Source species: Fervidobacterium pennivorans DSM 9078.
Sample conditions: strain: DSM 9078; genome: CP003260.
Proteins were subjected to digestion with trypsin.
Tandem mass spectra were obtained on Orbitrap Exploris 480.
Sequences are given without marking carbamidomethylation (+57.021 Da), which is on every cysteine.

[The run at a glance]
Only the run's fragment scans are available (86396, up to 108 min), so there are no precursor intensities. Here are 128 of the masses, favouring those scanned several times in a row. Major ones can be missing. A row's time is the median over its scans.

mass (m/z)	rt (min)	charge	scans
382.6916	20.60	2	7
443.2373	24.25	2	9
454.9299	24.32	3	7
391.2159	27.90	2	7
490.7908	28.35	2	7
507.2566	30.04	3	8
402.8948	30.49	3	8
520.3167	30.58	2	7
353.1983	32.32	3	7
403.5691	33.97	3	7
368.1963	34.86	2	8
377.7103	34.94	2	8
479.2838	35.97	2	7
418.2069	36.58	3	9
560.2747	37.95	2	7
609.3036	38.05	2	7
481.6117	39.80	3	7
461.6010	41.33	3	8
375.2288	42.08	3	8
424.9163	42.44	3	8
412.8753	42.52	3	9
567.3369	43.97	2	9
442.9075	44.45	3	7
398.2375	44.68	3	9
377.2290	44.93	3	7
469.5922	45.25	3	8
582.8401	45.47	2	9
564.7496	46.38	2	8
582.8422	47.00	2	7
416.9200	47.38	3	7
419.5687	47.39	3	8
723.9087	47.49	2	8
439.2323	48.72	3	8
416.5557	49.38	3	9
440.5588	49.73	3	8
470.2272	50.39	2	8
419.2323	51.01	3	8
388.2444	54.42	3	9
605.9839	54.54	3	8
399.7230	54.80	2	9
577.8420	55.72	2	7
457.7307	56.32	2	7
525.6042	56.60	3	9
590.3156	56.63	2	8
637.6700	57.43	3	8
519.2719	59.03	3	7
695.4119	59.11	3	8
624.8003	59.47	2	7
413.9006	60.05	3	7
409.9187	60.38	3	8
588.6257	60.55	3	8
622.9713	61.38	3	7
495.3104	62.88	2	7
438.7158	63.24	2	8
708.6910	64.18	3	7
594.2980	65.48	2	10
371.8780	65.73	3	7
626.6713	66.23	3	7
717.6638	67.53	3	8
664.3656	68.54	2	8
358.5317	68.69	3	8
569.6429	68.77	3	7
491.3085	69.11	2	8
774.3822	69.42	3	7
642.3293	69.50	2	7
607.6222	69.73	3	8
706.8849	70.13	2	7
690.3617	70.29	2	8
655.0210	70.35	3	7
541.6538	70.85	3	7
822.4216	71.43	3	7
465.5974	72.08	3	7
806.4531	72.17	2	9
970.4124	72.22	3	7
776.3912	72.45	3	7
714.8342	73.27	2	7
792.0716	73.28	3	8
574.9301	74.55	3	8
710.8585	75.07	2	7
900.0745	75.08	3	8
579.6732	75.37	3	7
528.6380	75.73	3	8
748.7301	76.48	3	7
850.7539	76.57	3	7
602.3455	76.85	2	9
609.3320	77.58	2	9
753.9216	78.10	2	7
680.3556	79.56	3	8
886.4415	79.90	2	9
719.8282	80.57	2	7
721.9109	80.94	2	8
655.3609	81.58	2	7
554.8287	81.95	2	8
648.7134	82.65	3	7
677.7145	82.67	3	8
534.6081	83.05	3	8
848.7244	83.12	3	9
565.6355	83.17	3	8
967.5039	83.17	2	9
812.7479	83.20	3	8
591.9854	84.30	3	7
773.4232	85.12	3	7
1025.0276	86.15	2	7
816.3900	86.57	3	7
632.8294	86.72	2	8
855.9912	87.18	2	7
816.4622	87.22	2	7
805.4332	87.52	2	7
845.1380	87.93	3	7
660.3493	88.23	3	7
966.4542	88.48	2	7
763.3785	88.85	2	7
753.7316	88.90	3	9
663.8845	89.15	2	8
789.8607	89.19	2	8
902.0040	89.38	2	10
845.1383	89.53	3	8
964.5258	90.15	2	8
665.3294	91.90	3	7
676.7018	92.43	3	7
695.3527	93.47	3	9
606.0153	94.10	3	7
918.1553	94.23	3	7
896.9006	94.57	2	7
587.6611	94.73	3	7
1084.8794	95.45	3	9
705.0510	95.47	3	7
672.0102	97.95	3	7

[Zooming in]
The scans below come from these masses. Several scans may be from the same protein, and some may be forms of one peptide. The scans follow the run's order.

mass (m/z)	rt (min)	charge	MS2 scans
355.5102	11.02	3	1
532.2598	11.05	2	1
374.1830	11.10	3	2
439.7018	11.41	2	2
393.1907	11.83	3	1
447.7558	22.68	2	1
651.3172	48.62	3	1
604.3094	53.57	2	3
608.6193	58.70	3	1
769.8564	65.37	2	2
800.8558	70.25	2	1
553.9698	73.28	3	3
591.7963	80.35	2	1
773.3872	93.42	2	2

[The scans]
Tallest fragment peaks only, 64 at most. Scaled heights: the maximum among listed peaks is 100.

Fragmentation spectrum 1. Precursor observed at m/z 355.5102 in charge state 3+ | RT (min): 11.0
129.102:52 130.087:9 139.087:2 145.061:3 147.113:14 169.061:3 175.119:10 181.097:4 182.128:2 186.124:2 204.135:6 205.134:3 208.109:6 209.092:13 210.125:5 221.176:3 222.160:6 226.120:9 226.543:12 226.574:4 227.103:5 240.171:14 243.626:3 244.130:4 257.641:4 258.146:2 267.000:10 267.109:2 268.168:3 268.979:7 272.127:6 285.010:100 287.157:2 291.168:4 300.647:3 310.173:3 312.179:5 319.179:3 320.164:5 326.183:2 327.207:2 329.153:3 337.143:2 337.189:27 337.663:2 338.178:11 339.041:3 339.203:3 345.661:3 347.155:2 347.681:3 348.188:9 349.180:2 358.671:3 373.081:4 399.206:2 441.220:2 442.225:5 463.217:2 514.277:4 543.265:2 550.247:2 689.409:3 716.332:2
Annotation:
y1-H2O 129.102
y1 147.113
y1-NH3 130.087
y4 348.188
y2 204.135
b5^2 257.641
b5 514.277
y3 291.168
b7^2 358.671
b2 186.124
y5 463.217
y6 550.247
b7 716.332
Peptide call: GKRGDSDGSGK via the M+1 peak - strong
Protein: Ribonuclease R (rnr, H9UB40)

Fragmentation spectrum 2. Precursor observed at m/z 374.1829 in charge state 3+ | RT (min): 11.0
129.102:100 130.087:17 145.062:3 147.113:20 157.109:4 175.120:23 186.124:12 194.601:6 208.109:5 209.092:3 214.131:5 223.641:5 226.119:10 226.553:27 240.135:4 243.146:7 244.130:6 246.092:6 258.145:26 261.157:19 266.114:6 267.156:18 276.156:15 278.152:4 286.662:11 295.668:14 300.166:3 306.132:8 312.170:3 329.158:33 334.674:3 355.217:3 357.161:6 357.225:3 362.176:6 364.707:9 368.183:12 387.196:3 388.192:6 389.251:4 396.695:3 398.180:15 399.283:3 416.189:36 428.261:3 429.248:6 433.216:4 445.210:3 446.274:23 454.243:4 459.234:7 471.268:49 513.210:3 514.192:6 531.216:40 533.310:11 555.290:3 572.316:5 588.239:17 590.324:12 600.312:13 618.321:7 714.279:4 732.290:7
Annotation:
y1-H2O 129.102
b5 531.216
b4 416.189
b3 329.158
y4 446.274
y1 147.113
y2 261.157
y5^2 267.156
b6 588.239
y1-NH3 130.087
b4-H2O 398.180
y6^2 295.668
internal-GK 186.124
y6 590.324
parent-H2O^3 368.183
y6-H2O^2 286.662
y5 533.310
b8 732.290
y2-H2O 243.146
y4-NH3 429.248
y2-NH3 244.130
a4 388.192
b5-NH3 514.192
b5^2 266.114
y4^2 223.641
y6-H2O 572.316
b2 214.131
b8-H2O 714.279
y3 389.251
b5-H2O 513.210
internal-GKN 300.166
internal-GS 145.062
y8^2 396.695
y9-H2O^2 445.210
y4-H2O 428.261
Peptide call: RGDSDGSGKNK - very strong
Protein: Ribonuclease R (rnr, H9UB40)

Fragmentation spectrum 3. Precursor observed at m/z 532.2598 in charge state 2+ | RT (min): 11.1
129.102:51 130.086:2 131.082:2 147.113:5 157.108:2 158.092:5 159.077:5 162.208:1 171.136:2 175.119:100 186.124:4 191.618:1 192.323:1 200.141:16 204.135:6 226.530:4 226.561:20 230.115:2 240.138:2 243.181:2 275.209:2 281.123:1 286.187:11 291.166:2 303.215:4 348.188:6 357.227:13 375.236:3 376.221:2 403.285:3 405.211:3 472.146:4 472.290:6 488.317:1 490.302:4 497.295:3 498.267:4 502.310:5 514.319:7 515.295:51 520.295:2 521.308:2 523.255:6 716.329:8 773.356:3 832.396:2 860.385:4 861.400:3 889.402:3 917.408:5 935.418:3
Annotation:
y1-H2O 129.102
b7 716.329
y2 204.135
parent-H2O^2 523.255
y4 348.188
y1 147.113
b10 917.408
b2 186.124
b9 860.385
b8 773.356
a9 832.396
y3 291.166
y1-NH3 130.086
Peptide call: GKRGDSDGSGK - strong
Protein: Ribonuclease R (rnr, H9UB40)

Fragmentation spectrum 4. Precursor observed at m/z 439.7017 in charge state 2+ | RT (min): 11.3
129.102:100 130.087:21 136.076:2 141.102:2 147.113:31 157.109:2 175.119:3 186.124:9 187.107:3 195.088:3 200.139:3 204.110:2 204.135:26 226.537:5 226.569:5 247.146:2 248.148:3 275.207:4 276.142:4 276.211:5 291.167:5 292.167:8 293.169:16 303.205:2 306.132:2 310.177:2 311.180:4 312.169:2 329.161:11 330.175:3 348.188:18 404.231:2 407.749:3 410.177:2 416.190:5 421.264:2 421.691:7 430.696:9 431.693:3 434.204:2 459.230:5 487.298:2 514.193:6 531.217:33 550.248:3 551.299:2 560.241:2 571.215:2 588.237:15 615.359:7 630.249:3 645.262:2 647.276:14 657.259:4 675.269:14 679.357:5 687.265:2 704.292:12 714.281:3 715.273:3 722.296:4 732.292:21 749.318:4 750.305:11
Relative to scan 3, this peptide measures about 185.12 Da lighter. The peaks in common include scan 3's y1, y2, y3 and y4. Moved by the same mass: scan 3's b7 to 531.217 (b5 here), b8 to 588.237 (b6 here), b9 to 675.269 (b7 here), b10 to 732.292 (b8 here).
Annotation:
y1-H2O 129.102
b5 531.217
y1 147.113
y2 204.135
b8 732.292
y1-NH3 130.087
y4 348.188
b6 588.237
b7 675.269
a7 647.276
y8-H2O 704.292
b3 329.161
parent-H2O^2 430.696
y2-H2O 186.124
b5-NH3 514.193
b4 416.190
y3 291.167
y8 722.296
b7-H2O 657.259
y6 550.248
y2-NH3 187.107
y4-H2O 330.175
b8-H2O 714.281
a6 560.241
b6-NH3 571.215
Peptide call: RGDSDGSGK - very strong
Protein: Ribonuclease R (rnr, H9UB40)

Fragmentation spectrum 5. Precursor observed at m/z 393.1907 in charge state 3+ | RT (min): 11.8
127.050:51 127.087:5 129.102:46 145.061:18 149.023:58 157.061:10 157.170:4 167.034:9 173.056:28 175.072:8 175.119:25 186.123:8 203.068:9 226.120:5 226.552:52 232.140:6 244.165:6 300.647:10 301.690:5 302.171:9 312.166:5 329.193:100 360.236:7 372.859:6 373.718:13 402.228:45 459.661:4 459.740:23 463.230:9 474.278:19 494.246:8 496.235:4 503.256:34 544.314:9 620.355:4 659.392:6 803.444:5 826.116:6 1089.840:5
Annotation:
y8^2 402.228
y10^2 503.256
b2 173.056
y1 175.119
y9^2 459.740
y4 474.278
a2 145.061
y7^2 373.718
y10-H2O^2 494.246
y3 360.236
y2 232.140
y6 659.392
y8 803.444
y5^2 301.690
Peptide call: GDSDGSGKNKGR - very strong
Protein: Ribonuclease R (rnr, H9UB40)

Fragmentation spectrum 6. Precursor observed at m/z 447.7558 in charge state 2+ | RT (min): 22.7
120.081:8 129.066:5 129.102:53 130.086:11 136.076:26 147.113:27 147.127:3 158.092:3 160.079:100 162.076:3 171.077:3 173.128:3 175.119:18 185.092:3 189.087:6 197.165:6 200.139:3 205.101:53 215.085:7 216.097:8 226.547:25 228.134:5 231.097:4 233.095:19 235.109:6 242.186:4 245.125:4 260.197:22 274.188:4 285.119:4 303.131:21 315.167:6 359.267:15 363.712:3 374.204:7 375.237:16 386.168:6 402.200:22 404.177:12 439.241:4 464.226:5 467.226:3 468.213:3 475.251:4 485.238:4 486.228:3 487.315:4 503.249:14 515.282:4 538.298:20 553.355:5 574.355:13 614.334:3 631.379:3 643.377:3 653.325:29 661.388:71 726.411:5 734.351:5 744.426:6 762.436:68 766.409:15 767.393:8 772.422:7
Annotation:
y5 653.325
immonium Y 136.076
y4 538.298
y1 175.119
y3 375.237
y6 766.409
b4-NH3 503.249
y2-NH3 245.125
parent-NH3^2 439.241
b2 242.186
y1-NH3 158.092
Peptide call: KIDYISR - very strong
Protein: Ribonuclease R (rnr, H9UB40)
Probably co-isolated: MTSSQVLK/2 at m/z 447.24, with y1 147.113, b2 233.095, y2 260.197, y3 359.267, y5 574.355, y6 661.388, y7 762.436

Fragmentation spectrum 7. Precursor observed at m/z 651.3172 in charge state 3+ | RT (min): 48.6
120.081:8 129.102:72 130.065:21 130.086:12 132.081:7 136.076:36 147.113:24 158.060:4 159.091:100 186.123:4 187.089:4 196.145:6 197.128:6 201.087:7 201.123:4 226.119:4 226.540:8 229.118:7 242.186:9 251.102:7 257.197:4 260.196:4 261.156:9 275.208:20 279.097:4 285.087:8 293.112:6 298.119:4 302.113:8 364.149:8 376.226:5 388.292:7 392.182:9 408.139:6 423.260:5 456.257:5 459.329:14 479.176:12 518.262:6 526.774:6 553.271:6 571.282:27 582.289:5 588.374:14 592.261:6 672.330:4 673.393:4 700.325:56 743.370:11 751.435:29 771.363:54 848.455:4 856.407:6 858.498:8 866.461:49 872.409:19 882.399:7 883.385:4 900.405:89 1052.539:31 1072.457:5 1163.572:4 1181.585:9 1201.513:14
Annotation:
immonium W 159.091
b8 900.405
y1-H2O 129.102
b6 700.325
b7 771.363
y7 866.461
immonium Y 136.076
y8 1052.539
y6 751.435
b5 571.282
y1 147.113
y2 275.208
a8 872.409
y5 588.374
y4 459.329
b10 1201.513
y1-NH3 130.086
internal-DYEA 479.176
a7 743.370
internal-LK 242.186
y9 1181.585
internal-YEA 364.149
internal-WD 302.113
internal-EA 201.087
y3 388.292
internal-DY-CO 251.102
b8-H2O 882.399
internal-DYE 408.139
y8-NH3^2 518.262
b5-H2O 553.271
y8^2 526.774
internal-YE 293.112
b4 456.257
y9-H2O^2 582.289
a6 672.330
y2-H2O 257.197
y7-H2O 848.455
internal-DY 279.097
y9-H2O 1163.572
b8-NH3 883.385
Peptide call: ERVADEAEWDYEALKK - very strong
Protein: Ribonuclease R (rnr, H9UB40)

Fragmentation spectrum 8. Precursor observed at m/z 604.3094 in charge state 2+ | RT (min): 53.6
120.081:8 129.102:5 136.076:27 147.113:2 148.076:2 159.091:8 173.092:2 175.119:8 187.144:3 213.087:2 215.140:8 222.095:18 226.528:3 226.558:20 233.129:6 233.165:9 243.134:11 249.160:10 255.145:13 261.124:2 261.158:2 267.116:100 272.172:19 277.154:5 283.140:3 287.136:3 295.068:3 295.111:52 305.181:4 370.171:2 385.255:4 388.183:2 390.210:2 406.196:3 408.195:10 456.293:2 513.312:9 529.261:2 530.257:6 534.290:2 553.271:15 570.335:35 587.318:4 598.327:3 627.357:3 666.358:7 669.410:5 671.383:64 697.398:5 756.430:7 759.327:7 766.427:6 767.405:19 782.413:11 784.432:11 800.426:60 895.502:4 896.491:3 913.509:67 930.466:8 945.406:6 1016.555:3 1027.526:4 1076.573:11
Annotation:
a2 267.116
y9 913.509
y7 671.383
y8 800.426
b2 295.111
y6 570.335
immonium Y 136.076
y2 272.172
y2-NH3 255.145
internal-LE 243.134
y8-H2O 782.413
y10 1076.573
b3 408.195
y5 513.312
y1 175.119
internal-LE-CO 215.140
y6-NH3^2 277.154
y9-H2O 895.502
y3 385.255
internal-TGGA 287.136
internal-YLE 406.196
y9-NH3 896.491
y4 456.293
Peptide call: MYLETGGAIPR - very strong
Protein: Ribonuclease R (rnr, H9UB40)

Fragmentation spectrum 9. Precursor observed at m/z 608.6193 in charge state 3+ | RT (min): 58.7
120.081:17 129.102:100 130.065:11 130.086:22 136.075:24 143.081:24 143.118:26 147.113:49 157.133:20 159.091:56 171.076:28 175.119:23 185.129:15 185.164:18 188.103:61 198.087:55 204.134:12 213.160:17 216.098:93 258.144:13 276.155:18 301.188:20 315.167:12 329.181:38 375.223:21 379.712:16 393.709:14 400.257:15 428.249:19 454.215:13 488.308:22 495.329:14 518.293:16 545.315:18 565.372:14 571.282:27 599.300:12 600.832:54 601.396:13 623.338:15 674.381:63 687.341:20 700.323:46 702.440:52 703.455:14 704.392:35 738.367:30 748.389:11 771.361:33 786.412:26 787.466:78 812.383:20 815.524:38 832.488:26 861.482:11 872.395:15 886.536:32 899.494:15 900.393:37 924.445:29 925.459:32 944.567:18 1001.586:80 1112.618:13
Against scan 7, the neutral mass is about 128.09 Da lighter. Recurring here: that scan's b5, b6, b7 and y1. Moved by the same mass: that scan's y6 to 623.338 (y5 here), y7 to 738.367 (y6 here), y8 to 924.445 (y7 here).
Annotation:
y1-H2O 129.102
immonium W 159.091
y1 147.113
b6 700.323
b7 771.361
y6 738.367
y7 924.445
b5 571.282
immonium Y 136.075
y1-NH3 130.086
y5 623.338
y7-NH3^2 454.215
Peptide call: ERVADEAEWDYEALK - very strong
Protein: Ribonuclease R (rnr, H9UB40)
Probably co-isolated: GSALVLGVTNVGK/2 at m/z 607.86, with y2 204.134, b3 216.098, b4 329.181, b5 428.249, y5 518.293, y7 674.381, y8 787.466, y9 886.536

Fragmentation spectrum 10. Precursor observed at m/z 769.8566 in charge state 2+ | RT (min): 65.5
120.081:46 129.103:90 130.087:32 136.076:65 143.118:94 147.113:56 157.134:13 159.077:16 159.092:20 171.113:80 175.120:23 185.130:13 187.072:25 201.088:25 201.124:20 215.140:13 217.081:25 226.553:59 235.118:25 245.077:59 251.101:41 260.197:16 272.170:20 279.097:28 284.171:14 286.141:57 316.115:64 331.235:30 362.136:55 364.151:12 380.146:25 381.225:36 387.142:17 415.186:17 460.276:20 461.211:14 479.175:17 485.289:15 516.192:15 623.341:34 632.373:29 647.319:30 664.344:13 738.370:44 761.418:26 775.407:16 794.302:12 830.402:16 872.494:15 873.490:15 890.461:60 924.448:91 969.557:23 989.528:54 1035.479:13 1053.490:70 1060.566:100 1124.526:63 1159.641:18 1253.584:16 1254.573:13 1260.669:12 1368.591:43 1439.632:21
Against scan 9, this peptide measures about 285.14 Da lighter. Recurring here: scan 9's y1, y5, y6 and y7. Shifted by that mass: that scan's b5 to 286.141 (b3 here), b6 to 415.186 (b4 here).
Annotation:
a2 143.118
y7 924.448
y1-H2O 129.103
b2 171.113
y8 1053.490
immonium Y 136.076
internal-ADE 316.115
y9 1124.526
internal-DE 245.077
b3 286.141
y1 147.113
y6 738.370
y11 1368.591
internal-DY-CO 251.101
y5 623.341
y1-NH3 130.087
y3 331.235
internal-DY 279.097
internal-DE-CO 217.081
internal-EA 201.088
internal-AD 187.072
y12 1439.632
y4 460.276
immonium W 159.092
internal-DYEA 479.175
b4 415.186
internal-AD-CO 159.077
y2 260.197
internal-AL 185.130
y8-H2O 1035.479
internal-AL-CO 157.134
internal-YEA 364.151
Peptide call: VADEAEWDYEALK - very strong
Protein: Ribonuclease R (rnr, H9UB40)

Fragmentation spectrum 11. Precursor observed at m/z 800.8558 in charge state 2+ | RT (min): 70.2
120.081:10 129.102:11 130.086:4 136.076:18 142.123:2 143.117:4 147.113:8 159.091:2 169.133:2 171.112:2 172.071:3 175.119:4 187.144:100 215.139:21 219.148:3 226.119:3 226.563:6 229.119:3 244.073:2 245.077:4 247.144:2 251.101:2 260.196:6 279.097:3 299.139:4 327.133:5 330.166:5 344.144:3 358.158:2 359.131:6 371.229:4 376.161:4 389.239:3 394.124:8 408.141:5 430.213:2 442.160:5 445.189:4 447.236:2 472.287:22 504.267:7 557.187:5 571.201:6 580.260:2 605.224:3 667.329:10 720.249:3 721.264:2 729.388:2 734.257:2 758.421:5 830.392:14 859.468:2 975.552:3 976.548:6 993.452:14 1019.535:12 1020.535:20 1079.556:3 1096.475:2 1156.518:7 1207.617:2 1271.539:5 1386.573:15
Annotation:
a2 187.144
b2 215.139
immonium Y 136.076
y10 1386.573
y7 993.452
y6 830.392
y1-H2O 129.102
y5 667.329
y1 147.113
internal-DDY 394.124
y8 1156.518
y4 504.267
internal-YYDE 571.201
y2 260.196
internal-YY 327.133
internal-DYY 442.160
internal-YDE 408.141
b3 330.166
internal-DDYY 557.187
y9 1271.539
b4 445.189
y1-NH3 130.086
internal-YY-CO 299.139
internal-DE 245.077
y3-H2O 371.229
y3 389.239
internal-DY 279.097
internal-LDD 344.144
internal-DYYY 605.224
internal-LD 229.119
internal-DEI 358.158
internal-DY-CO 251.101
Peptide call: TLDDYYYYDEIK - very strong
Protein: Ribonuclease R (rnr, H9UB40)

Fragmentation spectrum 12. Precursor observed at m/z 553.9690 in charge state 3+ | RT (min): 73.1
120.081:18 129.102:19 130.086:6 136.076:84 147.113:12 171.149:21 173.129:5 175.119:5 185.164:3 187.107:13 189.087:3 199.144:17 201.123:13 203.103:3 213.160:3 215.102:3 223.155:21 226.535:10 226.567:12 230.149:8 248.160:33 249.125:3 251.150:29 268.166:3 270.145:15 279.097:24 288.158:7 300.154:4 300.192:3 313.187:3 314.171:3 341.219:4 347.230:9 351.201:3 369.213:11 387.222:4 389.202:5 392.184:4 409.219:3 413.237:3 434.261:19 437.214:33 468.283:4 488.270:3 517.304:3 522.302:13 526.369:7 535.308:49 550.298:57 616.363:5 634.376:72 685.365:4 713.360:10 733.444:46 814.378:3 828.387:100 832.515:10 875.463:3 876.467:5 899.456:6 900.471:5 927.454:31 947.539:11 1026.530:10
Annotation:
b7 828.387
immonium Y 136.076
y6 634.376
b5 550.298
y5 535.308
y7 733.444
b4 437.214
y2 248.160
b8 927.454
b2 251.150
internal-YD 279.097
a2 223.155
internal-VV-CO 171.149
y1-H2O 129.102
y4 434.261
internal-VV 199.144
internal-SV 187.107
a5 522.302
internal-VT 201.123
y1 147.113
y9 947.539
b6 713.360
b9 1026.530
y8 832.515
y3 347.230
y2-H2O 230.149
a8 899.456
y1-NH3 130.086
internal-VT-CO 173.129
internal-TSVT 389.202
y6-H2O 616.363
internal-VVTS 387.222
a6 685.365
internal-IGE 300.154
internal-IYD 392.184
internal-DV 215.102
internal-DVV 314.171
a4 409.219
internal-TS 189.087
internal-VVT 300.192
internal-IGEI 413.237
Peptide call: HIGEIYDVVVTSVTK - very strong
Protein: Ribonuclease R (rnr, H9UB40)

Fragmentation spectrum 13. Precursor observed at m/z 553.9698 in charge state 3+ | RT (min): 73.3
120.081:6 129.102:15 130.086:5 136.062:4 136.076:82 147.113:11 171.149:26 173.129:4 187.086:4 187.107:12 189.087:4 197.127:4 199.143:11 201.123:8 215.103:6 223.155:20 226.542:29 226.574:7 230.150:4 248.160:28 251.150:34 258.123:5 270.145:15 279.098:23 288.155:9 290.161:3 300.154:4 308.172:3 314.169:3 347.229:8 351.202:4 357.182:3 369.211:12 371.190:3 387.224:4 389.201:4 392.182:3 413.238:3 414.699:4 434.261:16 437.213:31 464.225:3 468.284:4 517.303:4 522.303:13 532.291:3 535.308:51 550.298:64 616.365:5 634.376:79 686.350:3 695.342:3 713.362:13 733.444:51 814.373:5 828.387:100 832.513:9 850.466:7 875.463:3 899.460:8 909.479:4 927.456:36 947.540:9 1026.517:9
Same precursor as scan 12 and at about the same time. Recurring here: scan 12's y2, y3, y4, y5, y6, y7, y8 and y9.
Annotation:
b7 828.387
immonium Y 136.076
y6 634.376
b5 550.298
y7 733.444
y5 535.308
b8 927.456
b2 251.150
b4 437.213
y2 248.160
internal-VV-CO 171.149
internal-YD 279.098
a2 223.155
y4 434.261
y1-H2O 129.102
internal-VTS-H2O 270.145
a5 522.303
b6 713.362
internal-SV 187.107
internal-VV 199.143
y1 147.113
y9 947.540
b9 1026.517
y8 832.513
internal-VTS 288.155
internal-VT 201.123
y3 347.229
a8 899.460
internal-DV 215.103
y6-H2O 616.365
y1-NH3 130.086
y2-H2O 230.150
internal-TS 189.087
b7^2 414.699
internal-VT-CO 173.129
internal-VVTS 387.224
internal-IGE 300.154
internal-TSVT 389.201
internal-IGEI 413.238
b6^2 357.182
b5-H2O 532.291
internal-IYD 392.182
b3 308.172
b3-H2O 290.161
internal-DVV 314.169
Peptide call: HIGEIYDVVVTSVTK - very strong
Protein: Ribonuclease R (rnr, H9UB40)

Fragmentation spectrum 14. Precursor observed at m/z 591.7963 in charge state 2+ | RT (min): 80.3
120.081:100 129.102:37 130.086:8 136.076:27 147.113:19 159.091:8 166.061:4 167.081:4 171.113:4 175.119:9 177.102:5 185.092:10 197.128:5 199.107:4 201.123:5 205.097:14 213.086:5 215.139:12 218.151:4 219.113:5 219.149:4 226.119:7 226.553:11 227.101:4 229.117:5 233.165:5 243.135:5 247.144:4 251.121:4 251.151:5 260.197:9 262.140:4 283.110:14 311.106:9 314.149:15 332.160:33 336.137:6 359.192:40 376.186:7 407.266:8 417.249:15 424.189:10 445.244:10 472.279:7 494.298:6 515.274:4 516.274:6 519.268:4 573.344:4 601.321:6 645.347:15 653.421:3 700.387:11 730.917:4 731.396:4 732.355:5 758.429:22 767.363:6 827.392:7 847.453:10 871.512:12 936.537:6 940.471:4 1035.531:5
Annotation:
immonium F 120.081
y3 359.192
y1-H2O 129.102
y1 147.113
b2 205.097
y6 700.387
y7 847.453
y1-NH3 130.086
y4 472.279
internal-FVE 376.186
b3 336.137
y5 601.321
a2 177.102
y2 262.140
Peptide call: FGMFVEIPDK - very strong
Protein: Ribonuclease R (rnr, H9UB40)

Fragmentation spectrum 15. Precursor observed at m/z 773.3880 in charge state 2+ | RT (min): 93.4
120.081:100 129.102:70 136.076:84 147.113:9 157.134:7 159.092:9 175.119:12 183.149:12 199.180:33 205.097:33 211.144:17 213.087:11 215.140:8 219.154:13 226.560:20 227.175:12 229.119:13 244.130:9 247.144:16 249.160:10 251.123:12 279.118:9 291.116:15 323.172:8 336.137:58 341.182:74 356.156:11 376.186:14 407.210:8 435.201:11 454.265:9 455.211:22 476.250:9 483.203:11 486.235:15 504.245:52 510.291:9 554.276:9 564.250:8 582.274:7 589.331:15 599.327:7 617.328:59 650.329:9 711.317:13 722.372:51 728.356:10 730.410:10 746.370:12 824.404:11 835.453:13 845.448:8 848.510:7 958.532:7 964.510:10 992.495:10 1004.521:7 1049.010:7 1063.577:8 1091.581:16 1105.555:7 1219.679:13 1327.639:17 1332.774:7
Against scan 14, the neutral mass is about 363.18 Da heavier. Recurring here: scan 14's b2 and b3. Moved by the same mass: scan 14's y1 to 510.291 (y4 here), y3 to 722.372 (y6 here), y4 to 835.453 (y7 here).
Annotation:
immonium F 120.081
immonium Y 136.076
internal-PDK 341.182
internal-PDKYI 617.328
b3 336.137
internal-PDKY 504.245
y6 722.372
b2 205.097
a4 455.211
b11 1327.639
internal-FVE 376.186
y7 835.453
b6 711.317
b7 824.404
b4 483.203
a5 554.276
internal-IPDK 454.265
y4 510.291
b5 582.274
Peptide call: FGMFVEIPDKYIS - very strong
Protein: Ribonuclease R (rnr, H9UB40)

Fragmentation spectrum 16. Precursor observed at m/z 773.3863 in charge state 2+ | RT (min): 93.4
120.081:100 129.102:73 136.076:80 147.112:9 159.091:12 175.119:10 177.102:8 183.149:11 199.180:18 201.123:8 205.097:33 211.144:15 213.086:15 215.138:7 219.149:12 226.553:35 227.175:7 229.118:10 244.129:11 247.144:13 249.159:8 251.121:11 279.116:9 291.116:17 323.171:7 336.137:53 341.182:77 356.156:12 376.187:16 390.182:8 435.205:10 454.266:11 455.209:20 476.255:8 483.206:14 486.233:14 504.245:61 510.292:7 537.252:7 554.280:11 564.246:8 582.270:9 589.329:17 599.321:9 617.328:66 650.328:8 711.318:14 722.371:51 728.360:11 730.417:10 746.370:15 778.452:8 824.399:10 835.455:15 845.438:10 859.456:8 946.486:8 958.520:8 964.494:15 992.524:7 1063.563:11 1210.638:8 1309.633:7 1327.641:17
Same precursor as scan 15 and at about the same time. The peaks in common include scan 15's b4, b5, b6, b7, b11, y4, y6 and y7.
Annotation:
immonium F 120.081
immonium Y 136.076
internal-PDK 341.182
internal-PDKYI 617.328
internal-PDKY 504.245
b3 336.137
y6 722.371
b2 205.097
a4 455.209
b11 1327.641
internal-FVE 376.187
y7 835.455
y8 964.494
b6 711.318
b4 483.206
internal-IPDK 454.266
y9 1063.563
a5 554.280
b7 824.399
internal-GMFV 435.205
b5 582.270
y8-H2O 946.486
a2 177.102
y10 1210.638
y2-H2O 201.123
y4 510.292
b11-H2O 1309.633
Peptide call: FGMFVEIPDKYIS - very strong
Protein: Ribonuclease R (rnr, H9UB40)

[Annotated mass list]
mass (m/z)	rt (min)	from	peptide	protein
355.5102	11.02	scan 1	GKRGDSDGSGK via the M+1 peak	rnr
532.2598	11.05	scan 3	GKRGDSDGSGK	rnr
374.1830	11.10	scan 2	RGDSDGSGKNK	rnr
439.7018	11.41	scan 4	RGDSDGSGK	rnr
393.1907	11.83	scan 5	GDSDGSGKNKGR	rnr
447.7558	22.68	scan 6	KIDYISR	rnr
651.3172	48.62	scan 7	ERVADEAEWDYEALKK	rnr
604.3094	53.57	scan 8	MYLETGGAIPR	rnr
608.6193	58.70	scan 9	ERVADEAEWDYEALK	rnr
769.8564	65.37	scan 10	VADEAEWDYEALK	rnr
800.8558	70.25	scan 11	TLDDYYYYDEIK	rnr
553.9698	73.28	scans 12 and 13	HIGEIYDVVVTSVTK	rnr
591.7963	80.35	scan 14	FGMFVEIPDK	rnr
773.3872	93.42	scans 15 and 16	FGMFVEIPDKYIS	rnr

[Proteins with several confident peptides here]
- Scans 1, 2, 3, 4, 5, 6, 7, 8, 9, 10, 11, 12, 13, 14, 15 and 16: 13 peptides of Ribonuclease R (rnr, H9UB40). These scans cover residues 566-576, 597-646, 653-664 and 744-758 of its 766 residues.